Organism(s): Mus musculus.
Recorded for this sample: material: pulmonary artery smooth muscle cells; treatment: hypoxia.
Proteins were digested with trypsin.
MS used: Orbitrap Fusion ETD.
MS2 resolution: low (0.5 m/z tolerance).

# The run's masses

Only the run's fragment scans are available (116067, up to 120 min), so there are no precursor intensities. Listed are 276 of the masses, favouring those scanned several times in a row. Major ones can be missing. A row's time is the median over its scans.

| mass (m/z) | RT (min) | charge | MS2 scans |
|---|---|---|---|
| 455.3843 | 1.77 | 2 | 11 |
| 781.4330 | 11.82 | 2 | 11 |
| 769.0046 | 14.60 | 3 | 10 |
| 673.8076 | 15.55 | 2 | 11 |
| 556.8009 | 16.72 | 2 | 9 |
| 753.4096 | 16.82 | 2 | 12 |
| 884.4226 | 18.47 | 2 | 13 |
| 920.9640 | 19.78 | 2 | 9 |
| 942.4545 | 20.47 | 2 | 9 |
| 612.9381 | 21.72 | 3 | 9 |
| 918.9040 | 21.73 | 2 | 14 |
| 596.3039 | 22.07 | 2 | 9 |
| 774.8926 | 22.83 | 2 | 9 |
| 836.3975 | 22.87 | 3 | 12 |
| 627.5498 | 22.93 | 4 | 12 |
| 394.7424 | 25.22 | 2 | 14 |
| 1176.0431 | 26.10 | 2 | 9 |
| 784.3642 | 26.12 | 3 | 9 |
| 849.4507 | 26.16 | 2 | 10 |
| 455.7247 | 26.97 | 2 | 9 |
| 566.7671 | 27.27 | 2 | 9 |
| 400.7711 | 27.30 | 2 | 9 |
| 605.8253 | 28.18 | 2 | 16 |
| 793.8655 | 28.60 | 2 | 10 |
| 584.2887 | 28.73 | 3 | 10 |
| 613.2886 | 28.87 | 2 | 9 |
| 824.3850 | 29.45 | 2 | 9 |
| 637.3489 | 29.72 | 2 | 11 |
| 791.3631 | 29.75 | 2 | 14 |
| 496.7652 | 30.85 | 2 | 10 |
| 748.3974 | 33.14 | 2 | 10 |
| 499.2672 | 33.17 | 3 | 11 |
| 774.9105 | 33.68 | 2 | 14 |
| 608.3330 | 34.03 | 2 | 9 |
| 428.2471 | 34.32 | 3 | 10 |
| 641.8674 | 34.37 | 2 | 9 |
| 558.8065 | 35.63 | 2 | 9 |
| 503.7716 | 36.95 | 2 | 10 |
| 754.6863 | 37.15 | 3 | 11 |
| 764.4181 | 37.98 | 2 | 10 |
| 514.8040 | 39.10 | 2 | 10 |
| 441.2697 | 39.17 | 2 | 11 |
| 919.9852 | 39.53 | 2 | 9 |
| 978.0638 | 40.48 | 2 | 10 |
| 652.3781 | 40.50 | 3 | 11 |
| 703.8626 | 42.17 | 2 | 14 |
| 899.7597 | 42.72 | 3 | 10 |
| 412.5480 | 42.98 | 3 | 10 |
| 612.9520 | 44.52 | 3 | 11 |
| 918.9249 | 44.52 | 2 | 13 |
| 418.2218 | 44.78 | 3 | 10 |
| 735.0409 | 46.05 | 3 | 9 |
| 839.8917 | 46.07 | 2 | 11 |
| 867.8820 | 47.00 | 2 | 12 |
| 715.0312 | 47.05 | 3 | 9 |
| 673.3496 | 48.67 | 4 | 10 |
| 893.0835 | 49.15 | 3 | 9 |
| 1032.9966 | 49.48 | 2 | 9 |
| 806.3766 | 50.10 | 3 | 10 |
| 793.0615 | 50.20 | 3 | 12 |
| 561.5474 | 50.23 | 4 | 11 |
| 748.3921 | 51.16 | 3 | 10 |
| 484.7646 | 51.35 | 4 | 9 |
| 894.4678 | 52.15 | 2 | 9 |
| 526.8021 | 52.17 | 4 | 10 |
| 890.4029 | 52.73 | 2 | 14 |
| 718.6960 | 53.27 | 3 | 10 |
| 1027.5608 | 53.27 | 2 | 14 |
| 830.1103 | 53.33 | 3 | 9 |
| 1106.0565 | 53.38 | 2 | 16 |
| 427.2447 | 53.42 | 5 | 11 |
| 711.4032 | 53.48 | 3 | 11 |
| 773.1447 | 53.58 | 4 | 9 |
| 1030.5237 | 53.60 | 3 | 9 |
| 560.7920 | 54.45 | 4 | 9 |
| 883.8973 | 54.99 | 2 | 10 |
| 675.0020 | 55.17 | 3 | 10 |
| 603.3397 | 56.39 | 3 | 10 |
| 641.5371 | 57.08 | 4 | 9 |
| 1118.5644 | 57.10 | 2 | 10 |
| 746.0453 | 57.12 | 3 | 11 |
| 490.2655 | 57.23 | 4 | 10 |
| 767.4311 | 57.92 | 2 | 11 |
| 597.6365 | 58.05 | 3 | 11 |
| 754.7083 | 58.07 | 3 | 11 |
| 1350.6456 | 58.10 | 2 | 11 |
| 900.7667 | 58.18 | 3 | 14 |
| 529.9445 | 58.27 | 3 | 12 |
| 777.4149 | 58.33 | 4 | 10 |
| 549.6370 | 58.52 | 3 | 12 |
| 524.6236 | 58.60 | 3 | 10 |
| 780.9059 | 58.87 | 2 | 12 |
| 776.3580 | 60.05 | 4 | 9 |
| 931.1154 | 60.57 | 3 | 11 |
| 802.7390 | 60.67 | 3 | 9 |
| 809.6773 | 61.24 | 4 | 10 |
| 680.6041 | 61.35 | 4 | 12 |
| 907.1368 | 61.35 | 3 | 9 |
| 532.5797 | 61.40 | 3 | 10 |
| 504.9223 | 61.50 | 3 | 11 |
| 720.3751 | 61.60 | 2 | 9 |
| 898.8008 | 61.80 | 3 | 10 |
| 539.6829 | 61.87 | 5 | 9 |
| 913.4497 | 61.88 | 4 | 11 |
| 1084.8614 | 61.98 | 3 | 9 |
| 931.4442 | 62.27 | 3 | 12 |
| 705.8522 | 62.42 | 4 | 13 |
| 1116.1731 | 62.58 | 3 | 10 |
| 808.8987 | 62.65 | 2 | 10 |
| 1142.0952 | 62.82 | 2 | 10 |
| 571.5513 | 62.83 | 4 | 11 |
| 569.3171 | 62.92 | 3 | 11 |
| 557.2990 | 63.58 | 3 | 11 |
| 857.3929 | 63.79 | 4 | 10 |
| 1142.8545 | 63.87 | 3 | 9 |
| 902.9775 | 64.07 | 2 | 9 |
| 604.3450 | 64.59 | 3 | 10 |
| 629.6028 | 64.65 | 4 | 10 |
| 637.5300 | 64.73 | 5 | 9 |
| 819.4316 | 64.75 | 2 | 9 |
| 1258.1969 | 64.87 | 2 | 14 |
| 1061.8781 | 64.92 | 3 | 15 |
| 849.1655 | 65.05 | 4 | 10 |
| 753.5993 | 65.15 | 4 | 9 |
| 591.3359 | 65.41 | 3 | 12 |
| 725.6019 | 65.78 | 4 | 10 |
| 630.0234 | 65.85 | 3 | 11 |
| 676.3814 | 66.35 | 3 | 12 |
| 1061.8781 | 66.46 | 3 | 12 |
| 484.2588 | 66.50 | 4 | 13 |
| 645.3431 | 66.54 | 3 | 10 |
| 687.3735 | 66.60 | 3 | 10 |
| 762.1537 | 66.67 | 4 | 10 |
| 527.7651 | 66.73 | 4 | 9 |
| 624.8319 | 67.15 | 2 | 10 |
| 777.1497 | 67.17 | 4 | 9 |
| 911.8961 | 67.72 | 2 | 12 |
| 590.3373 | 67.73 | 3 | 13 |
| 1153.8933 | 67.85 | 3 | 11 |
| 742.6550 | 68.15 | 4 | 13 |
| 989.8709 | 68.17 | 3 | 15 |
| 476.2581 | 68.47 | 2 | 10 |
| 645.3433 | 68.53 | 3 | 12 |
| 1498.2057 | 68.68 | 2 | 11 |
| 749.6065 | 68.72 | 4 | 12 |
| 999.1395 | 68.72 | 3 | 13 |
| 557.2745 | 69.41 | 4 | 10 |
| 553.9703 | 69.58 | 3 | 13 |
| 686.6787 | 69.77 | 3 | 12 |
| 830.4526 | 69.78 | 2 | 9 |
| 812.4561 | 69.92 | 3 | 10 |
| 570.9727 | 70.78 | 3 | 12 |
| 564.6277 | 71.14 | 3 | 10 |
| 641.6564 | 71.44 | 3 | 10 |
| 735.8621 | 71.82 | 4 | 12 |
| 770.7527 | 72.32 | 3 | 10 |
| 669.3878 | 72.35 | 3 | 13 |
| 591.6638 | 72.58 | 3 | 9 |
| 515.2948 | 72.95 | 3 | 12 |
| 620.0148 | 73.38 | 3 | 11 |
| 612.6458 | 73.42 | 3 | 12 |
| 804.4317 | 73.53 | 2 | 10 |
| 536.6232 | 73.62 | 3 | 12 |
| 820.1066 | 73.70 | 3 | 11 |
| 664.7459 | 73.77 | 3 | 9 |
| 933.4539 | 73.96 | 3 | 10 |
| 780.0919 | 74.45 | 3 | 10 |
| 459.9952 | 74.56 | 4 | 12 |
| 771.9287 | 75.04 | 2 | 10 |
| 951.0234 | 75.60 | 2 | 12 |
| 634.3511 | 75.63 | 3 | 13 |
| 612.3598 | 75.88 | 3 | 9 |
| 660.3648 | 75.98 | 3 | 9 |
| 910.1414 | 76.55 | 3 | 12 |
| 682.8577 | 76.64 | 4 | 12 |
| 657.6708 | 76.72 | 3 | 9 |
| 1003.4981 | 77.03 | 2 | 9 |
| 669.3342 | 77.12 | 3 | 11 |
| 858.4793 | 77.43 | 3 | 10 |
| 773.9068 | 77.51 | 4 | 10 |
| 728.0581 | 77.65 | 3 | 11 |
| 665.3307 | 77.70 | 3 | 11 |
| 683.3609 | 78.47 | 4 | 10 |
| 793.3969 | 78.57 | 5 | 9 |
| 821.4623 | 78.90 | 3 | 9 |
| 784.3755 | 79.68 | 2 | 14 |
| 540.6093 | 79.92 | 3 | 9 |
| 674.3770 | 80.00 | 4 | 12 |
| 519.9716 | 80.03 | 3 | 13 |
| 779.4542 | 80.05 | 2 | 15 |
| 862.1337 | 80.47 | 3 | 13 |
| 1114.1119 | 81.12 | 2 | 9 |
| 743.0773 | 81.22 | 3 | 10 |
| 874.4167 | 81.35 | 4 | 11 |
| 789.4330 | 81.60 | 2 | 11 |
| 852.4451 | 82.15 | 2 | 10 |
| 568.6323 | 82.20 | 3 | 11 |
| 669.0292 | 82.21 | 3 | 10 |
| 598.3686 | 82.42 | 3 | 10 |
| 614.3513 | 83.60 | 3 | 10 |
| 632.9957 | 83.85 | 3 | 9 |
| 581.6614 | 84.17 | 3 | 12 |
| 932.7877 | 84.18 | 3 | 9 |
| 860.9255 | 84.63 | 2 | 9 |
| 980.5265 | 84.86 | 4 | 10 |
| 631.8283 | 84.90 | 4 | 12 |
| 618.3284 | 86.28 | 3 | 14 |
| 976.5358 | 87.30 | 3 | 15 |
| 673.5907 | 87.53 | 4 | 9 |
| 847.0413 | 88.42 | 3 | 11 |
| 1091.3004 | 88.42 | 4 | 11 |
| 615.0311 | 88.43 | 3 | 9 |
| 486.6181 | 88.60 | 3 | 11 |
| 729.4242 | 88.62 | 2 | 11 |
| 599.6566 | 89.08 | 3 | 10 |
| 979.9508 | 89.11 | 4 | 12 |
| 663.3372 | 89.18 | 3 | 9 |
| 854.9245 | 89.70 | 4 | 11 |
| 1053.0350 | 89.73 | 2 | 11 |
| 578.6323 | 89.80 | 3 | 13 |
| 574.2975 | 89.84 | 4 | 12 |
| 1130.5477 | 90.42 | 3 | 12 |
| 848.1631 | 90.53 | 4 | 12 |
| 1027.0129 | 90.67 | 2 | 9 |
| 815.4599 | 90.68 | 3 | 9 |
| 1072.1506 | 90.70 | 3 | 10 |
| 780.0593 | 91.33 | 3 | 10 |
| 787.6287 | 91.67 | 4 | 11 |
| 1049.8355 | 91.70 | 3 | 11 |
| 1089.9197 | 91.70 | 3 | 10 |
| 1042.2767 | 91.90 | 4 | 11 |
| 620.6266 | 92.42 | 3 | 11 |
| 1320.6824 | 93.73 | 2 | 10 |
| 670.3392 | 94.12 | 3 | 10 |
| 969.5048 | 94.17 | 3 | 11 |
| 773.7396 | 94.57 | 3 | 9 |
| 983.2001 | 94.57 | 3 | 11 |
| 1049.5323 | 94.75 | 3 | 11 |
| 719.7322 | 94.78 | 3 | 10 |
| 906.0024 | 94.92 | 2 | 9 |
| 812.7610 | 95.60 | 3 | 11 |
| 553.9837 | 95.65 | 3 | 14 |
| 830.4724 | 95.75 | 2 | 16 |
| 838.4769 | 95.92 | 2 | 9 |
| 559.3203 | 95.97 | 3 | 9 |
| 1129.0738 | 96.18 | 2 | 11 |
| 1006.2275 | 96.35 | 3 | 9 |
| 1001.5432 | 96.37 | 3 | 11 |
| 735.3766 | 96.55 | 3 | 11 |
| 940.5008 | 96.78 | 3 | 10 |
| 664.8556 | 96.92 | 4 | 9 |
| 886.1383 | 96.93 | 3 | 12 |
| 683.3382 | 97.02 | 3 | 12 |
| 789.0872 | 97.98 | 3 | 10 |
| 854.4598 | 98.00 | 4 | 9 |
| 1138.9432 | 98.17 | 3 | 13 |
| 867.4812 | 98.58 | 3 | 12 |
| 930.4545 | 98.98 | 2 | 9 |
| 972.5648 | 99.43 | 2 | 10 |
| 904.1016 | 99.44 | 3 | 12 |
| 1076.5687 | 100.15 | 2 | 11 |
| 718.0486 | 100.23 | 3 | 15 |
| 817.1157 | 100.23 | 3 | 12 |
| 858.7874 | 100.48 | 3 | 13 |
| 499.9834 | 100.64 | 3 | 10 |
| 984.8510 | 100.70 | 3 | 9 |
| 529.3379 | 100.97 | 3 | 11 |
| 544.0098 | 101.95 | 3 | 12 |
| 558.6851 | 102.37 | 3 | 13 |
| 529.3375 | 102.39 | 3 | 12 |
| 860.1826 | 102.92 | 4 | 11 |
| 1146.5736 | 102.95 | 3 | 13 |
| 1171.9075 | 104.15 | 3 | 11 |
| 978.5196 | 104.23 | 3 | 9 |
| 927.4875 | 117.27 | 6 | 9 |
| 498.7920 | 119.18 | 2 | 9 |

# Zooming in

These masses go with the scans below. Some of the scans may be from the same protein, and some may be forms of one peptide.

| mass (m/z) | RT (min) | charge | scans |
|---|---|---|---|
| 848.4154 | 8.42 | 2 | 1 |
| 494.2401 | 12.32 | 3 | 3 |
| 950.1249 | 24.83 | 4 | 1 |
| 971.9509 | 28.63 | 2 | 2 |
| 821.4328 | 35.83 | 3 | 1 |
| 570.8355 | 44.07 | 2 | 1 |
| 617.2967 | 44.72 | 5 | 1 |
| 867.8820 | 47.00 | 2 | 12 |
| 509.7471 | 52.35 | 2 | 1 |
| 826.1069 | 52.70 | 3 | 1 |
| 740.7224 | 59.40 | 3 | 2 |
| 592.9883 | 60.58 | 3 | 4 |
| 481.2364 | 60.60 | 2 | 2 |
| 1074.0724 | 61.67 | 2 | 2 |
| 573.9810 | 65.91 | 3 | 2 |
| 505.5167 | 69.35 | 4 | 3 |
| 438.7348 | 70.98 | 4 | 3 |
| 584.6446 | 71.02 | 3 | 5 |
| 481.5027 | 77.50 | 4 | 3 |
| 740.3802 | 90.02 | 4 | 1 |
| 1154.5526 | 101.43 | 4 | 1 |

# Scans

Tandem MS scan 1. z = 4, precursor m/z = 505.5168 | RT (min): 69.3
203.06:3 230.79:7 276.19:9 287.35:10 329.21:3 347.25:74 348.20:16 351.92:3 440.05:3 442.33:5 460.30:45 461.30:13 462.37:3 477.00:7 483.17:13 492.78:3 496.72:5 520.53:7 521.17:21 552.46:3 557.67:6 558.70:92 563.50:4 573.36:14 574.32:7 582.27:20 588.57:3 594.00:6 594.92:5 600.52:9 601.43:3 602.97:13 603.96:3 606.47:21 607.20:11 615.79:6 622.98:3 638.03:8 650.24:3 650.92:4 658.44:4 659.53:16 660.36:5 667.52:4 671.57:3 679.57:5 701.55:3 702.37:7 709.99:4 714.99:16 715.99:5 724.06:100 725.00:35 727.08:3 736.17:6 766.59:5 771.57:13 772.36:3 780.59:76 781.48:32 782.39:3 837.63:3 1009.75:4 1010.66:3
Fragment ions: 276.19 -> y2; 347.25 -> y3; 460.30 -> y4; 573.36 -> y5; 287.35 -> y5++; 702.37 -> y6; 701.55 -> y12++; 606.47 -> y17+++; 203.06 -> b2; 602.97 -> b12++; 659.53 -> b13++; 724.06 -> b14++; 329.21 -> y3-H2O; 714.99 -> b14-H2O++; 771.57 -> b15-H2O++ or y14-H2O++; 780.59 -> y14++ or b15++; 461.30 -> y4 isotope
Sequences that fit:
1) AMEGAGTDEKTLIEILATR 99%

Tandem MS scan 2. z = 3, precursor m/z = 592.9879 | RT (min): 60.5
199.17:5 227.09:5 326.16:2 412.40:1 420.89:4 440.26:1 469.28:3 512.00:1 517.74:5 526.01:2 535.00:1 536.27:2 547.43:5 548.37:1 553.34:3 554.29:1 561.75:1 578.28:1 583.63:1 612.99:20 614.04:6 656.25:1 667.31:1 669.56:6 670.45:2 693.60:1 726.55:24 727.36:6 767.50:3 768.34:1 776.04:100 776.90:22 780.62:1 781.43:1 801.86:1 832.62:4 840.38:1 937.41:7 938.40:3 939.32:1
Fragment ions: 547.43 -> y9++; 612.99 -> y10++; 669.56 -> y11++; 726.55 -> y12++; 776.04 -> y13++; 832.62 -> y14++; 227.09 -> b2; 553.34 -> b5; 536.27 -> b5-NH3; 199.17 -> a2; 554.29 -> b5 isotope
Sequences that fit:
1) LIVNLMRPLAYC(cam)DAK 99%

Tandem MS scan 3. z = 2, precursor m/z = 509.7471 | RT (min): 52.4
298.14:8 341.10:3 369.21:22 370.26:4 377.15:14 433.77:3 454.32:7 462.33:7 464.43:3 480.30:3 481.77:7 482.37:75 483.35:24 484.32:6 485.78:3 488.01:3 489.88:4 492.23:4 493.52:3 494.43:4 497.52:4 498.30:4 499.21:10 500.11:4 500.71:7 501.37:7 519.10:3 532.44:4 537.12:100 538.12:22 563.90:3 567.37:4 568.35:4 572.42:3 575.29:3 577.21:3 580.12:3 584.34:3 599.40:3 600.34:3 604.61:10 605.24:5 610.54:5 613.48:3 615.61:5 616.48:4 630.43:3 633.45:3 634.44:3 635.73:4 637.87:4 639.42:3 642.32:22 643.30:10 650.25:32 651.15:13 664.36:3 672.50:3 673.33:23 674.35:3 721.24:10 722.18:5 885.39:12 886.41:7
Fragment ions: 377.15 -> y4; 537.12 -> y5; 650.25 -> y6; 721.24 -> y7; 298.14 -> b3; 369.21 -> b4; 482.37 -> b5; 642.32 -> b6; 885.39 -> b9; 519.10 -> y5-H2O; 370.26 -> b4 isotope; 483.35 -> b5 isotope; 538.12 -> y5 isotope; 643.30 -> b6 isotope; 651.15 -> y6 isotope; 722.18 -> y7 isotope; 886.41 -> b9 isotope
Sequences that fit:
1) ALLALC(cam)GGED 99%

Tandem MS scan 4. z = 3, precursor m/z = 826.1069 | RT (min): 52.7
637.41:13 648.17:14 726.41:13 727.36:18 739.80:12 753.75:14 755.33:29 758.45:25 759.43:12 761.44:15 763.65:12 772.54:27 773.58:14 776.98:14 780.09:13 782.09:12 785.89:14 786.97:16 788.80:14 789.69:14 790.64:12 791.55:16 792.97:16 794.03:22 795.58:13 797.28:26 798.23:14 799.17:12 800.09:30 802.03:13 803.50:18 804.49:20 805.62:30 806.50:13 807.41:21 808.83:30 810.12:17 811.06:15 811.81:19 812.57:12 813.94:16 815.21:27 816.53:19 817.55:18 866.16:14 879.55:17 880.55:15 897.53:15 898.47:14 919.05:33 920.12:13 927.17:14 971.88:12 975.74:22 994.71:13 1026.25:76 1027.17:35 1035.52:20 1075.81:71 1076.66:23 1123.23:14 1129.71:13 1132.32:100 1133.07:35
Fragment ions: 637.41 -> y11++; 919.05 -> y15++; 975.74 -> y16++; 1026.25 -> y17++; 1075.81 -> y18++; 1132.32 -> y19++; 803.50 -> b7; 866.16 -> b15++
Sequences that fit:
1) NVLVTLYERDEGNNLLTEKQK 90%

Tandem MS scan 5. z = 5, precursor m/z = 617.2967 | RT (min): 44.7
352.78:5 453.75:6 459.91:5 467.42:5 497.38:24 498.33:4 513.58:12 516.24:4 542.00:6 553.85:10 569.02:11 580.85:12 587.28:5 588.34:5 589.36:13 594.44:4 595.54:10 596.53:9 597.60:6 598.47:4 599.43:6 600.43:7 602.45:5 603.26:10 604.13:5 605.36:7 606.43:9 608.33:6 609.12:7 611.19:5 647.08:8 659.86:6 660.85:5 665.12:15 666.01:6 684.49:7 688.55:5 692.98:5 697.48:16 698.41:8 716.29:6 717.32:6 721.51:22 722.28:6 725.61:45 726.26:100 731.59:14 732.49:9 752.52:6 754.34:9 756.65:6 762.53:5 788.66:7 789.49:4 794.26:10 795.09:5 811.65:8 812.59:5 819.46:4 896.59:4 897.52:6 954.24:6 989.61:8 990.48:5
Fragment ions: 516.24 -> y4; 603.26 -> y5; 819.46 -> y7; 497.38 -> y9++; 553.85 -> y10++; 589.36 -> y11++; 697.48 -> b18+++; 726.26 -> b19+++; 604.13 -> y5 isotope
Sequences that fit:
1) AINEAYKEDYHKSLENALSSDTSGHFR 90%

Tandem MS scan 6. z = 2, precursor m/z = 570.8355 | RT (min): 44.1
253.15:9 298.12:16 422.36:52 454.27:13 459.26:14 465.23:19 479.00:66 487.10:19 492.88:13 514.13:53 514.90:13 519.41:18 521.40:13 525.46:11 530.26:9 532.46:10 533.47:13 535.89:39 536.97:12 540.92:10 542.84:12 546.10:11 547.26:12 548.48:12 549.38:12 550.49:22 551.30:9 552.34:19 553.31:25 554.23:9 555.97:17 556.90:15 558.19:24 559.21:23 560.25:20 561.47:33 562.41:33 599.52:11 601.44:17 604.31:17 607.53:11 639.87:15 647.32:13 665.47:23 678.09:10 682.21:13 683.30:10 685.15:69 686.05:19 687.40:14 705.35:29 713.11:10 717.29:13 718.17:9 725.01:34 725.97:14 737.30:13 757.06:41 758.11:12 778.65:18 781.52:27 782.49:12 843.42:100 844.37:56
Fragment ions: 487.10 -> y4; 685.15 -> y6; 479.00 -> y9++; 514.13 -> y10++; 561.47 -> parent-H2O++; 686.05 -> y6 isotope
Sequences that fit:
1) LASSPPTLVQK 65%
2) other 35%

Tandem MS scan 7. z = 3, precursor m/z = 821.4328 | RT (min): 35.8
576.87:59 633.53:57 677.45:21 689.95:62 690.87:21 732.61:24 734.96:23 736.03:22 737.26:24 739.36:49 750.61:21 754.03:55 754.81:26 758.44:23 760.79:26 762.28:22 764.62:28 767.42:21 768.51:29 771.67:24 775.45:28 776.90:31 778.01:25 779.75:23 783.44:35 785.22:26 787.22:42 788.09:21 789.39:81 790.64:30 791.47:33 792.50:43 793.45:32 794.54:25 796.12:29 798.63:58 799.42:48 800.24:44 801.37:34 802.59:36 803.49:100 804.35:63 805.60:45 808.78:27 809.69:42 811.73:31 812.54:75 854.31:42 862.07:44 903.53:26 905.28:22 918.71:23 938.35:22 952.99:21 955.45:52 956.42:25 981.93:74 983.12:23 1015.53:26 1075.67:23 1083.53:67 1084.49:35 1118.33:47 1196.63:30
Fragment ions: 739.36 -> y6; 854.31 -> y7; 955.45 -> y8; 1083.53 -> y9; 1196.63 -> y10; 1118.33 -> y19++; 1015.53 -> b9; 576.87 -> b10++; 633.53 -> b11++; 689.95 -> b12++; 754.03 -> b13++; 862.07 -> b15++; 1075.67 -> b19++; 903.53 -> b16-H2O++; 952.99 -> b17-H2O++; 956.42 -> y8 isotope; 1084.49 -> y9 isotope
Sequences that fit:
1) ILATEDRSEHLIQTDTVNLHR with an M+1 precursor 99%

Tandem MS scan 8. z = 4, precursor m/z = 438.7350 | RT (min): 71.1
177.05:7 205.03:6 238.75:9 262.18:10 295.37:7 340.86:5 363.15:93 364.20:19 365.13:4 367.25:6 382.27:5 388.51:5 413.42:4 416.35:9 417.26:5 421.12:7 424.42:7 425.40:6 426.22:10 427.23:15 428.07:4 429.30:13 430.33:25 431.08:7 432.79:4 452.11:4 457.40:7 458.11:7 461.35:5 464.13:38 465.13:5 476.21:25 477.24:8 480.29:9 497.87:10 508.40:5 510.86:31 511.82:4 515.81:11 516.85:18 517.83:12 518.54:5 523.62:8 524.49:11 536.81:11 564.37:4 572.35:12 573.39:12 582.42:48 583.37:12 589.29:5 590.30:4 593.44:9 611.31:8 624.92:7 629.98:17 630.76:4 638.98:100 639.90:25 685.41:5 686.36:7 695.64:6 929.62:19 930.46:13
Fragment ions: 262.18 -> y2; 363.15 -> y3; 476.21 -> y4; 238.75 -> y4++; 589.29 -> y5; 416.35 -> y7++; 430.33 -> y11+++; 497.87 -> y13+++; 205.03 -> b2; 464.13 -> b5; 461.35 -> b9++; 582.42 -> b11++; 638.98 -> b12++; 629.98 -> b12-H2O++; 177.05 -> a2; 364.20 -> y3 isotope; 465.13 -> b5 isotope; 477.24 -> y4 isotope
Sequences that fit:
1) GFGSDKESILELITSR 99%

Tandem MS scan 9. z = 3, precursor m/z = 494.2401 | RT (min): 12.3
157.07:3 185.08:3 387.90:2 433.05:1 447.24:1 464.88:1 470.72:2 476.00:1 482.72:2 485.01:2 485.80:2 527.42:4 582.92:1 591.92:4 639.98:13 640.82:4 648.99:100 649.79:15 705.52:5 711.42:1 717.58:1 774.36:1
Fragment ions: 527.42 -> y8++; 591.92 -> y9++; 648.99 -> y10++; 705.52 -> y11++; 185.08 -> b2; 482.72 -> y7-H2O++; 639.98 -> y10-H2O++; 157.07 -> a2
Sequences that fit:
1) AINEAYKEDYHK 90%

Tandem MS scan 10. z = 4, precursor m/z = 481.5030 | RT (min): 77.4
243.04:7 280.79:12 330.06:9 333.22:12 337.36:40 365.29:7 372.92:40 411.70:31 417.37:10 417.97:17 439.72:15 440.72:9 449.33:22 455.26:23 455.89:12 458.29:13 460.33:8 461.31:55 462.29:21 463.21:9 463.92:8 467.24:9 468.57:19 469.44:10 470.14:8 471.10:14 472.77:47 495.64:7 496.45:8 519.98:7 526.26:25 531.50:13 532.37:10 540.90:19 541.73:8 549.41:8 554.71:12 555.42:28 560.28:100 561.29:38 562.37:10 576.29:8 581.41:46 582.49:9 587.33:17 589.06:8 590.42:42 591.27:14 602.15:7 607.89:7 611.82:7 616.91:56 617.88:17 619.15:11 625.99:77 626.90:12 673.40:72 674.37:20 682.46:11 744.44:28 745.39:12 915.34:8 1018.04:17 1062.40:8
Fragment ions: 333.22 -> y3; 461.31 -> y4; 560.28 -> y5; 280.79 -> y5++; 673.40 -> y6; 337.36 -> y6++; 744.44 -> y7; 372.92 -> y7++; 495.64 -> y9++; 531.50 -> y10++; 589.06 -> y11++; 526.26 -> y15+++; 619.15 -> b6; 467.24 -> b9++; 540.90 -> b10++; 590.42 -> b11++; 625.99 -> b12++; 682.46 -> b13++; 243.04 -> b2-H2O; 330.06 -> b3-H2O; 915.34 -> b9-H2O; 458.29 -> b9-H2O++; 581.41 -> b11-H2O++; 616.91 -> b12-H2O++; 462.29 -> y4 isotope; 561.29 -> y5 isotope; 674.37 -> y6 isotope; 745.39 -> y7 isotope
Sequences that fit:
1) EMSGDVKDAFVAIVQSVK 99%

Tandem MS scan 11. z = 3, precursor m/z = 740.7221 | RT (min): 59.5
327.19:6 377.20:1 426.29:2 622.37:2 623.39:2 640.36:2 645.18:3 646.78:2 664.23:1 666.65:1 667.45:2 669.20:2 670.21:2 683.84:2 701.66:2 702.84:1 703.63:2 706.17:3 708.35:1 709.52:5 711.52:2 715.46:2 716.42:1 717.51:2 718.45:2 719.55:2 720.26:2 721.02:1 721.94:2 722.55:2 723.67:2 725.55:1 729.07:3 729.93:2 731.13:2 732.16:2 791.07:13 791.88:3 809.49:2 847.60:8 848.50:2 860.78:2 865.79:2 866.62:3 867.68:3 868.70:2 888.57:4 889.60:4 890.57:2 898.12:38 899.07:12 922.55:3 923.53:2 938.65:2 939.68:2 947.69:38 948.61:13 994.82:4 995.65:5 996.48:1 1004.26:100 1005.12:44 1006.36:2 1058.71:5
Against scan 4, this peptide measures about 256.15 Da lighter. Shifted by that mass, divided by the ion's charge: that scan's y15++ to 791.07 (y13++ here), y16++ to 847.60 (y14++ here), y17++ to 898.12 (y15++ here), y18++ to 947.69 (y16++ here), y19++ to 1004.26 (y17++ here).
Fragment ions: 717.51 -> y6; 888.57 -> y8; 709.52 -> y12++; 791.07 -> y13++; 847.60 -> y14++; 898.12 -> y15++; 947.69 -> y16++; 1004.26 -> y17++; 327.19 -> b3; 426.29 -> b4; 640.36 -> b6; 922.55 -> b16++; 622.37 -> b6-H2O
Sequences that fit:
1) NVLVTLYERDEGNNLLTEK 99%

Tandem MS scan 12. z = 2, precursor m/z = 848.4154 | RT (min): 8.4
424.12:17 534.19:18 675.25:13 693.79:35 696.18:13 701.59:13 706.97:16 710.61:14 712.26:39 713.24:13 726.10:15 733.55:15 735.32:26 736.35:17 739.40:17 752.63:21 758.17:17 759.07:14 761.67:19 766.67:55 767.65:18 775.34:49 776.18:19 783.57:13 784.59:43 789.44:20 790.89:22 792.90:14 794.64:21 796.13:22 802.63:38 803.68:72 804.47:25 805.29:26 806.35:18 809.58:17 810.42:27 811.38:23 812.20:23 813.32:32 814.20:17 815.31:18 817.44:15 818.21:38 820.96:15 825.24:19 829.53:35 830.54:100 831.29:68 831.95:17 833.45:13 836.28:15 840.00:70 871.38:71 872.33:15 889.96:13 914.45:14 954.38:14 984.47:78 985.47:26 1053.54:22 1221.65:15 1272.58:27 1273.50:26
Fragment ions: 424.12 -> y3; 712.26 -> y5; 825.24 -> y6; 954.38 -> y7; 871.38 -> b7; 984.47 -> b8; 1272.58 -> b10; 693.79 -> b11++; 775.34 -> b12++; 534.19 -> y4-H2O; 713.24 -> y5 isotope; 872.33 -> b7 isotope; 985.47 -> b8 isotope; 1273.50 -> b10 isotope
Sequences that fit:
1) SNKQRQEIC(cam)QNYK 99%

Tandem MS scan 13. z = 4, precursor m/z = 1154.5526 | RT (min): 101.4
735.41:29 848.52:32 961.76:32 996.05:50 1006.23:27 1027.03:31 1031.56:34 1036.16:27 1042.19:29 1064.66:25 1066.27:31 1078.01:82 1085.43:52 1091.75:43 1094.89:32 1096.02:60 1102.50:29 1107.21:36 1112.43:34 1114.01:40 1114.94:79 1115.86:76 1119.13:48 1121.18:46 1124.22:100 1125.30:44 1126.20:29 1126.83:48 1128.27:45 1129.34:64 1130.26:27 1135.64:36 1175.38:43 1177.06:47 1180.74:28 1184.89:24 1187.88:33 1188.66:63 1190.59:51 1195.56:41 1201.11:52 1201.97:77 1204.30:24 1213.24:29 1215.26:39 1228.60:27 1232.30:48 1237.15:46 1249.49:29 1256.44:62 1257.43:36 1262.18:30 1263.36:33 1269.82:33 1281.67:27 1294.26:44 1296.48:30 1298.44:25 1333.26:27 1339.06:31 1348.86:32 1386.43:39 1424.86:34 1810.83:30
Fragment ions: 735.41 -> y6; 848.52 -> y7; 1296.48 -> b23++
Sequences that fit:
1) ENDDVVSEDLVQQDVQDLYEAGELKWGTDEAQFIYILGNR with an M+1 precursor 45%
2) other 55%

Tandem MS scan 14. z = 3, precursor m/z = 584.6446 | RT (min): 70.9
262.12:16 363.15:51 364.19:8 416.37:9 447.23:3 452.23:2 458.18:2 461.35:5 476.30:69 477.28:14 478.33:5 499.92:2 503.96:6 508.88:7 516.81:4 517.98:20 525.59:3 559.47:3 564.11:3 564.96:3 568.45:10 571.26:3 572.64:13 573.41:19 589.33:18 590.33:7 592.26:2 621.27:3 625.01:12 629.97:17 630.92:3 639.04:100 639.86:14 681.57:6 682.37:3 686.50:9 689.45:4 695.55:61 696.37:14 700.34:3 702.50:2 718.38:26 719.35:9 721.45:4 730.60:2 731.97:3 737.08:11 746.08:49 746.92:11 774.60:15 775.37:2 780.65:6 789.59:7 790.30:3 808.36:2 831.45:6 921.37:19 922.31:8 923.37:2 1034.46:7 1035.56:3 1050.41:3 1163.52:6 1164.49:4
Same neutral mass as scan 8, at another charge and at about the same time. Shared peaks include scan 8's b9++, b12++, y3, y4, y5 and y7++.
Fragment ions: 363.15 -> y3; 476.30 -> y4; 589.33 -> y5; 718.38 -> y6; 831.45 -> y7; 416.37 -> y7++; 702.50 -> y12++; 774.60 -> y14++; 592.26 -> b6; 808.36 -> b8; 921.37 -> b9; 461.35 -> b9++; 1034.46 -> b10; 517.98 -> b10++; 1163.52 -> b11; 639.04 -> b12++; 695.55 -> b13++; 789.59 -> b15++; 700.34 -> y6-H2O; 790.30 -> b8-H2O; 452.23 -> b9-H2O++; 573.41 -> b11-H2O++; 629.97 -> b12-H2O++; 686.50 -> b13-H2O++; 262.12 -> y2 or b3; 737.08 -> b14-H2O++ or y13-H2O++; 746.08 -> y13++ or b14++; 364.19 -> y3 isotope; 477.28 -> y4 isotope; 590.33 -> y5 isotope; 719.35 -> y6 isotope; 922.31 -> b9 isotope; 1035.56 -> b10 isotope; 1164.49 -> b11 isotope
Sequences that fit:
1) GFGSDKESILELITSR 99%

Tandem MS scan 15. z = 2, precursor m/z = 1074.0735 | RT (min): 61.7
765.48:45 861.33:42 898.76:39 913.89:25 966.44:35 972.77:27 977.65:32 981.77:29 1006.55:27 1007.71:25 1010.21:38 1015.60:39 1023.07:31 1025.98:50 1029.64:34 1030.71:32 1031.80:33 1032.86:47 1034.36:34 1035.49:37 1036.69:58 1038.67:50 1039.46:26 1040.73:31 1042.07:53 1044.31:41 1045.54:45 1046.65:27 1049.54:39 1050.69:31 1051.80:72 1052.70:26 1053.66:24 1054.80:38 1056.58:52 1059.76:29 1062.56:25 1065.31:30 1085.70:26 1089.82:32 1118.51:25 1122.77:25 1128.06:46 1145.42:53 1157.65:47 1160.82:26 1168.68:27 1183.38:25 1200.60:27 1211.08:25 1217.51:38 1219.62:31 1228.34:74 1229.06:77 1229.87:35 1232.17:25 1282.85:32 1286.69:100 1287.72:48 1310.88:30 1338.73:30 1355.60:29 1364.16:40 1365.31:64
Fragment ions: 1029.64 -> y9; 1157.65 -> y10; 1286.69 -> y11; 1010.21 -> y19++; 861.33 -> b9; 1118.51 -> b11; 1219.62 -> b12; 1065.31 -> parent-H2O++; 1287.72 -> y11 isotope
Sequences that fit:
1) KAMEGAGTDEKTLIEILATR 90%

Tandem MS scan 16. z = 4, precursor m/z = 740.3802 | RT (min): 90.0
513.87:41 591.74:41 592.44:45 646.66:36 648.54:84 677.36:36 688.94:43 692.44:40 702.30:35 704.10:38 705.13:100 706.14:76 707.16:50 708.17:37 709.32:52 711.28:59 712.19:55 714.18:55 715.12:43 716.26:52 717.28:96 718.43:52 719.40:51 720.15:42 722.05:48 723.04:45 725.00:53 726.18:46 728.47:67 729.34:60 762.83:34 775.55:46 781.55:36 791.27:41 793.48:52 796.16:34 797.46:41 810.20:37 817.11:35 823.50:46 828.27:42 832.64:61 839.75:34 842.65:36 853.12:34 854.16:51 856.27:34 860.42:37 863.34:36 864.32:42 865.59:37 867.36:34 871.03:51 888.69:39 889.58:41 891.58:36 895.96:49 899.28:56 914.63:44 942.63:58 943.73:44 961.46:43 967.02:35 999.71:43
Fragment ions: 864.32 -> y8; 961.46 -> y9; 967.02 -> y18++; 711.28 -> b7; 942.63 -> b18++; 999.71 -> b19++
Sequences that fit:
1) LGRPSLSSEVGVIIC(cam)DISNPASLDEMAK 90%

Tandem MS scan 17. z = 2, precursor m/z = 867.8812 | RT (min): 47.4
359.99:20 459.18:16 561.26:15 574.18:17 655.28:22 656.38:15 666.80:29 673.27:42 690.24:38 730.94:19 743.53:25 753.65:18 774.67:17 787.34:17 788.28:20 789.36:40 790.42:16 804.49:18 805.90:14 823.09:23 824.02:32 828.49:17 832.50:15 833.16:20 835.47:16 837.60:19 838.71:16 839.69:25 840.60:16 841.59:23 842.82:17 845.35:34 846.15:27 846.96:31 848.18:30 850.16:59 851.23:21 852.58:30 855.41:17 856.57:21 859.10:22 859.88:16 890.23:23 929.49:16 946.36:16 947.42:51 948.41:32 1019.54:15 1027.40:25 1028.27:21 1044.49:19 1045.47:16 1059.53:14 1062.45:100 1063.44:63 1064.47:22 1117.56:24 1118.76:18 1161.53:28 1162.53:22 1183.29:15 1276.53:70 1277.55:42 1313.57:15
Fragment ions: none made
Sequences that fit: no peptide assigned

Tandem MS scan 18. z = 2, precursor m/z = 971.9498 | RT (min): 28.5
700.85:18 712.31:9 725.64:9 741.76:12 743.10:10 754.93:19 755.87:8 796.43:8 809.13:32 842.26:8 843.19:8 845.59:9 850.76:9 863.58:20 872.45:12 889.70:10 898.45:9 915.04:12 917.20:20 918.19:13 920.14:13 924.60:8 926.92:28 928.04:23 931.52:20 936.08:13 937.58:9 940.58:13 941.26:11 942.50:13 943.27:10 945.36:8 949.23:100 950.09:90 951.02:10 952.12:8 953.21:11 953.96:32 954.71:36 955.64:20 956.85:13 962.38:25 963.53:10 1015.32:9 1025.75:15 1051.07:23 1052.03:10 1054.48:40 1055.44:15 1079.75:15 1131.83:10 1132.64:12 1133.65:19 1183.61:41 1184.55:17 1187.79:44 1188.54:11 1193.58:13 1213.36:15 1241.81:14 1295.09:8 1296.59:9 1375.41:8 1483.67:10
Fragment ions: 712.31 -> y6; 1054.48 -> y10; 1183.61 -> y11; 1296.59 -> y12; 915.04 -> y17++; 872.45 -> b8-NH3; 1184.55 -> y11 isotope
Sequences that fit:
1) NGC(cam)EGEIESPASSTHVLR 90%

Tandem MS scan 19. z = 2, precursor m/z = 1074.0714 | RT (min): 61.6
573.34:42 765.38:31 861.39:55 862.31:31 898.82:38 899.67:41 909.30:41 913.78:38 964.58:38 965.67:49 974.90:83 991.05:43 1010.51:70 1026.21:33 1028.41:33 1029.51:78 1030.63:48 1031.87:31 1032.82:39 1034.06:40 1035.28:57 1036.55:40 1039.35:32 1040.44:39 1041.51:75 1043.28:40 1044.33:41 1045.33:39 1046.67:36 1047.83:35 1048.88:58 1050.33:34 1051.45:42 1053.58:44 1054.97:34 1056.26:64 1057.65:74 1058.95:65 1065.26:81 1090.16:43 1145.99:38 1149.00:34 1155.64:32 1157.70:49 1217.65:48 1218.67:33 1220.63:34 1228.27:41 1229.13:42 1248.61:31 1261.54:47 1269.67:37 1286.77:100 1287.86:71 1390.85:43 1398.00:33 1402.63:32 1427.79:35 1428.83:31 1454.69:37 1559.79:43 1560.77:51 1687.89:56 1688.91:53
The same precursor as scan 15 and at about the same time. Recurring here: that scan's b9, y9, y10 and y11.
Fragment ions: 573.34 -> y5; 1029.51 -> y9; 1157.70 -> y10; 1286.77 -> y11; 1559.79 -> y14; 1687.89 -> y16; 861.39 -> b9; 1065.26 -> parent-H2O++; 862.31 -> b9 isotope; 1030.63 -> y9 isotope; 1287.86 -> y11 isotope; 1560.77 -> y14 isotope; 1688.91 -> y16 isotope
Sequences that fit:
1) KAMEGAGTDEKTLIEILATR 90%

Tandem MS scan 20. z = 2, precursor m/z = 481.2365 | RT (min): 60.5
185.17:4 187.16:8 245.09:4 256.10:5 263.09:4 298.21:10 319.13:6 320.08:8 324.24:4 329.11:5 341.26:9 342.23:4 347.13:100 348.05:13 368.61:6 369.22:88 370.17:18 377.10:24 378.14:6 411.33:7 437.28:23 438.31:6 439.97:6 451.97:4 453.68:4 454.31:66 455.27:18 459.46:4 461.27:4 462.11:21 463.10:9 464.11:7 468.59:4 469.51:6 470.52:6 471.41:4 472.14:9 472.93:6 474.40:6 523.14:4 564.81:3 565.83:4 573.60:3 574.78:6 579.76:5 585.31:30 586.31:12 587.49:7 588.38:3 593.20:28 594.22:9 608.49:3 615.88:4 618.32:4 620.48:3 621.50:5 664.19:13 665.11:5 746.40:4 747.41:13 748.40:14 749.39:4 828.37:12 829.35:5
Compared with scan 3, this peptide measures about 57.02 Da lighter. The peaks in common include scan 3's b3, b4 and y4. Moved by the same mass: that scan's b6 to 585.31, b9 to 828.37, y6 to 593.20, y7 to 664.19.
Fragment ions: 263.09 -> y2; 320.08 -> y3; 377.10 -> y4; 593.20 -> y6; 664.19 -> y7; 185.17 -> b2; 298.21 -> b3; 369.22 -> b4; 585.31 -> b6; 828.37 -> b9; 245.09 -> y2-H2O; 462.11 -> y5-H2O; 341.26 -> a4; 454.31 -> a5; 472.14 -> parent-H2O++; 370.17 -> b4 isotope; 378.14 -> y4 isotope; 586.31 -> b6 isotope; 594.22 -> y6 isotope; 665.11 -> y7 isotope; 829.35 -> b9 isotope
Sequences that fit:
1) ALLALCGGED 99%

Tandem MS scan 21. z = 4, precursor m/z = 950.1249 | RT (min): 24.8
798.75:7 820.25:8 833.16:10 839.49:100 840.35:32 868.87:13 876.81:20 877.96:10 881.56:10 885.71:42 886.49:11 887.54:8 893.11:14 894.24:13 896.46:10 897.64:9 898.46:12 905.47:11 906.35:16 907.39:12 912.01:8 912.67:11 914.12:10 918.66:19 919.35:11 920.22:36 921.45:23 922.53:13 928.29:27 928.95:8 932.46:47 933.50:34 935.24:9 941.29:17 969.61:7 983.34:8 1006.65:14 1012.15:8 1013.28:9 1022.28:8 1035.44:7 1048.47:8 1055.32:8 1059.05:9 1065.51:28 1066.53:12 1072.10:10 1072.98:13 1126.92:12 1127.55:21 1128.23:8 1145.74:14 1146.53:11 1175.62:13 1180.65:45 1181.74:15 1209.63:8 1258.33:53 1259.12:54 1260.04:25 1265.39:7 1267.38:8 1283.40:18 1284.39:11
Fragment ions: 920.22 -> y8; 1072.10 -> y18++; 1209.63 -> y21++; 1258.33 -> y22++; 893.11 -> b7; 1283.40 -> b10; 1180.65 -> b20++; 1265.39 -> b10-H2O; 1284.39 -> b10 isotope
Sequences that fit:
1) C(cam)VC(cam)GQC(cam)QC(cam)TEPGAFGETC(cam)EKC(cam)PTC(cam)PDAC(cam)SSKR 90%

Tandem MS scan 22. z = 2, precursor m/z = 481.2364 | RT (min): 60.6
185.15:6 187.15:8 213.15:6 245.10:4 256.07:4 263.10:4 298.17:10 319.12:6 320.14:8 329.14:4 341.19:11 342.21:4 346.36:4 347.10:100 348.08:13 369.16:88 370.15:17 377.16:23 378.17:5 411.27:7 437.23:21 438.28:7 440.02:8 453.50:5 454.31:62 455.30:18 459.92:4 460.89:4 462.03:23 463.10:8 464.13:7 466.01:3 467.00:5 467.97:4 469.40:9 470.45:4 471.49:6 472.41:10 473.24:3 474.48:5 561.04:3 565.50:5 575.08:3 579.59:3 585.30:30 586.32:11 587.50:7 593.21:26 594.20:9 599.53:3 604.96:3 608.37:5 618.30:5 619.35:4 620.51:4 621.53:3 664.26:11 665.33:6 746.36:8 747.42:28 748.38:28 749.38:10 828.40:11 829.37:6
Same precursor as scan 20 and at about the same time. Shared peaks include that scan's b4, b6, b9, y2, y3, y4, y6 and y7.
Fragment ions: 263.10 -> y2; 320.14 -> y3; 377.16 -> y4; 593.21 -> y6; 664.26 -> y7; 185.15 -> b2; 298.17 -> b3; 369.16 -> b4; 585.30 -> b6; 828.40 -> b9; 245.10 -> y2-H2O; 462.03 -> y5-H2O; 341.19 -> a4; 454.31 -> a5; 472.41 -> parent-H2O++; 370.15 -> b4 isotope; 378.17 -> y4 isotope; 463.10 -> y5-H2O isotope; 586.32 -> b6 isotope; 594.20 -> y6 isotope; 665.33 -> y7 isotope; 829.37 -> b9 isotope
Sequences that fit:
1) ALLALCGGED 99%

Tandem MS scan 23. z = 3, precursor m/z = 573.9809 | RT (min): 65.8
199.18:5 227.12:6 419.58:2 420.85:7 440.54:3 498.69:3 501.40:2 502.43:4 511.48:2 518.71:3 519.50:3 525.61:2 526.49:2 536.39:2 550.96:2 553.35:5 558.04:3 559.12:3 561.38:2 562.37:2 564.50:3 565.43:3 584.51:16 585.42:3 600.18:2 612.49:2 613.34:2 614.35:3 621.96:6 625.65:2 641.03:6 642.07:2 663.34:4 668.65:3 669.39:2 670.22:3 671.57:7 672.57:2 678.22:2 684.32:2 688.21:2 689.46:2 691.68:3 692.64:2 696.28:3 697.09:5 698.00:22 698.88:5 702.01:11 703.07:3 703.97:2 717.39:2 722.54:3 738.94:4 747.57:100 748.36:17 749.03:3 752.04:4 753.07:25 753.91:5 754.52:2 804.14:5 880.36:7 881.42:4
Against scan 2, the neutral mass is about 57.02 Da lighter. The peaks in common include that scan's b2 and b5. Moved by the same mass, divided by the ion's charge: scan 2's y10++ to 584.51, y12++ to 698.00, y13++ to 747.57.
Fragment ions: 670.22 -> y6; 880.36 -> y8; 584.51 -> y10++; 698.00 -> y12++; 747.57 -> y13++; 227.12 -> b2; 553.35 -> b5; 684.32 -> b6; 199.18 -> a2; 881.42 -> y8 isotope
Sequences that fit:
1) LIVNLMRPLAYCDAK 99%

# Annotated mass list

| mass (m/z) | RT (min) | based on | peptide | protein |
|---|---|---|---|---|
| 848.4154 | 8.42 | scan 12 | SNKQRQEIC(cam)QNYK | Anxa6 |
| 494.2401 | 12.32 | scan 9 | AINEAYKEDYHK | Anxa6 |
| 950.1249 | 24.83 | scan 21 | C(cam)VC(cam)GQC(cam)QC(cam)TEPGAFGETC(cam)EKC(cam)PTC(cam)PDAC(cam)SSKR | Itgb5 |
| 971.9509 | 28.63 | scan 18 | NGC(cam)EGEIESPASSTHVLR | Itgb5 |
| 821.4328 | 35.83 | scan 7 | ILATEDRSEHLIQTDTVNLHR with an M+1 precursor | Rab9a |
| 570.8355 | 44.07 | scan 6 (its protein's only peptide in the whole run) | LASSPPTLVQK (uncertain) | Efcab15, if the peptide is right (rests on one peptide) |
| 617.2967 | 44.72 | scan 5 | AINEAYKEDYHKSLENALSSDTSGHFR | a variant or close relative of Anxa6 |
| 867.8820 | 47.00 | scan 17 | unknown | - |
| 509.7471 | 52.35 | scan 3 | ALLALC(cam)GGED | Anxa6 |
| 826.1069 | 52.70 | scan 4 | NVLVTLYERDEGNNLLTEKQK | Sparc |
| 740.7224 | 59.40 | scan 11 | NVLVTLYERDEGNNLLTEK | Sparc |
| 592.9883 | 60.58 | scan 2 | LIVNLMRPLAYC(cam)DAK | Anxa6 |
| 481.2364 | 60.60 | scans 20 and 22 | ALLALCGGED | Anxa6 |
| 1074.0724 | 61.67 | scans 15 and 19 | KAMEGAGTDEKTLIEILATR | Anxa6 |
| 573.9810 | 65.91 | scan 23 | LIVNLMRPLAYCDAK | Anxa6 |
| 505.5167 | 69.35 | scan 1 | AMEGAGTDEKTLIEILATR | Anxa6 |
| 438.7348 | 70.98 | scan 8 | GFGSDKESILELITSR | Anxa6 |
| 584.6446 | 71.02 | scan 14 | GFGSDKESILELITSR | Anxa6 |
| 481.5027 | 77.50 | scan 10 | EMSGDVKDAFVAIVQSVK | Anxa6 |
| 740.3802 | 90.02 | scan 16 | LGRPSLSSEVGVIIC(cam)DISNPASLDEMAK | Sccpdh |
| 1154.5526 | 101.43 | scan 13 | ENDDVVSEDLVQQDVQDLYEAGELKWGTDEAQFIYILGNR with an M+1 precursor (only a guess) | Anxa6, if the peptide is right |

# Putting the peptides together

- Scans 1, 2, 3, 5, 8, 9, 10, 12, 14, 15, 19, 20, 22 and 23: 9 peptides of Annexin A6 (Anxa6, P14824) or of its close relatives. Scan 13 may belong here too.
- Scans 4 and 11: 2 peptides of SPARC (Sparc, P07214). These scans cover residues 172-192 of its 302 residues.
- Scans 18 and 21: 2 peptides of Integrin beta-5 (Itgb5, O70309). These scans cover residues 73-90 and 608-639 of its 798 residues.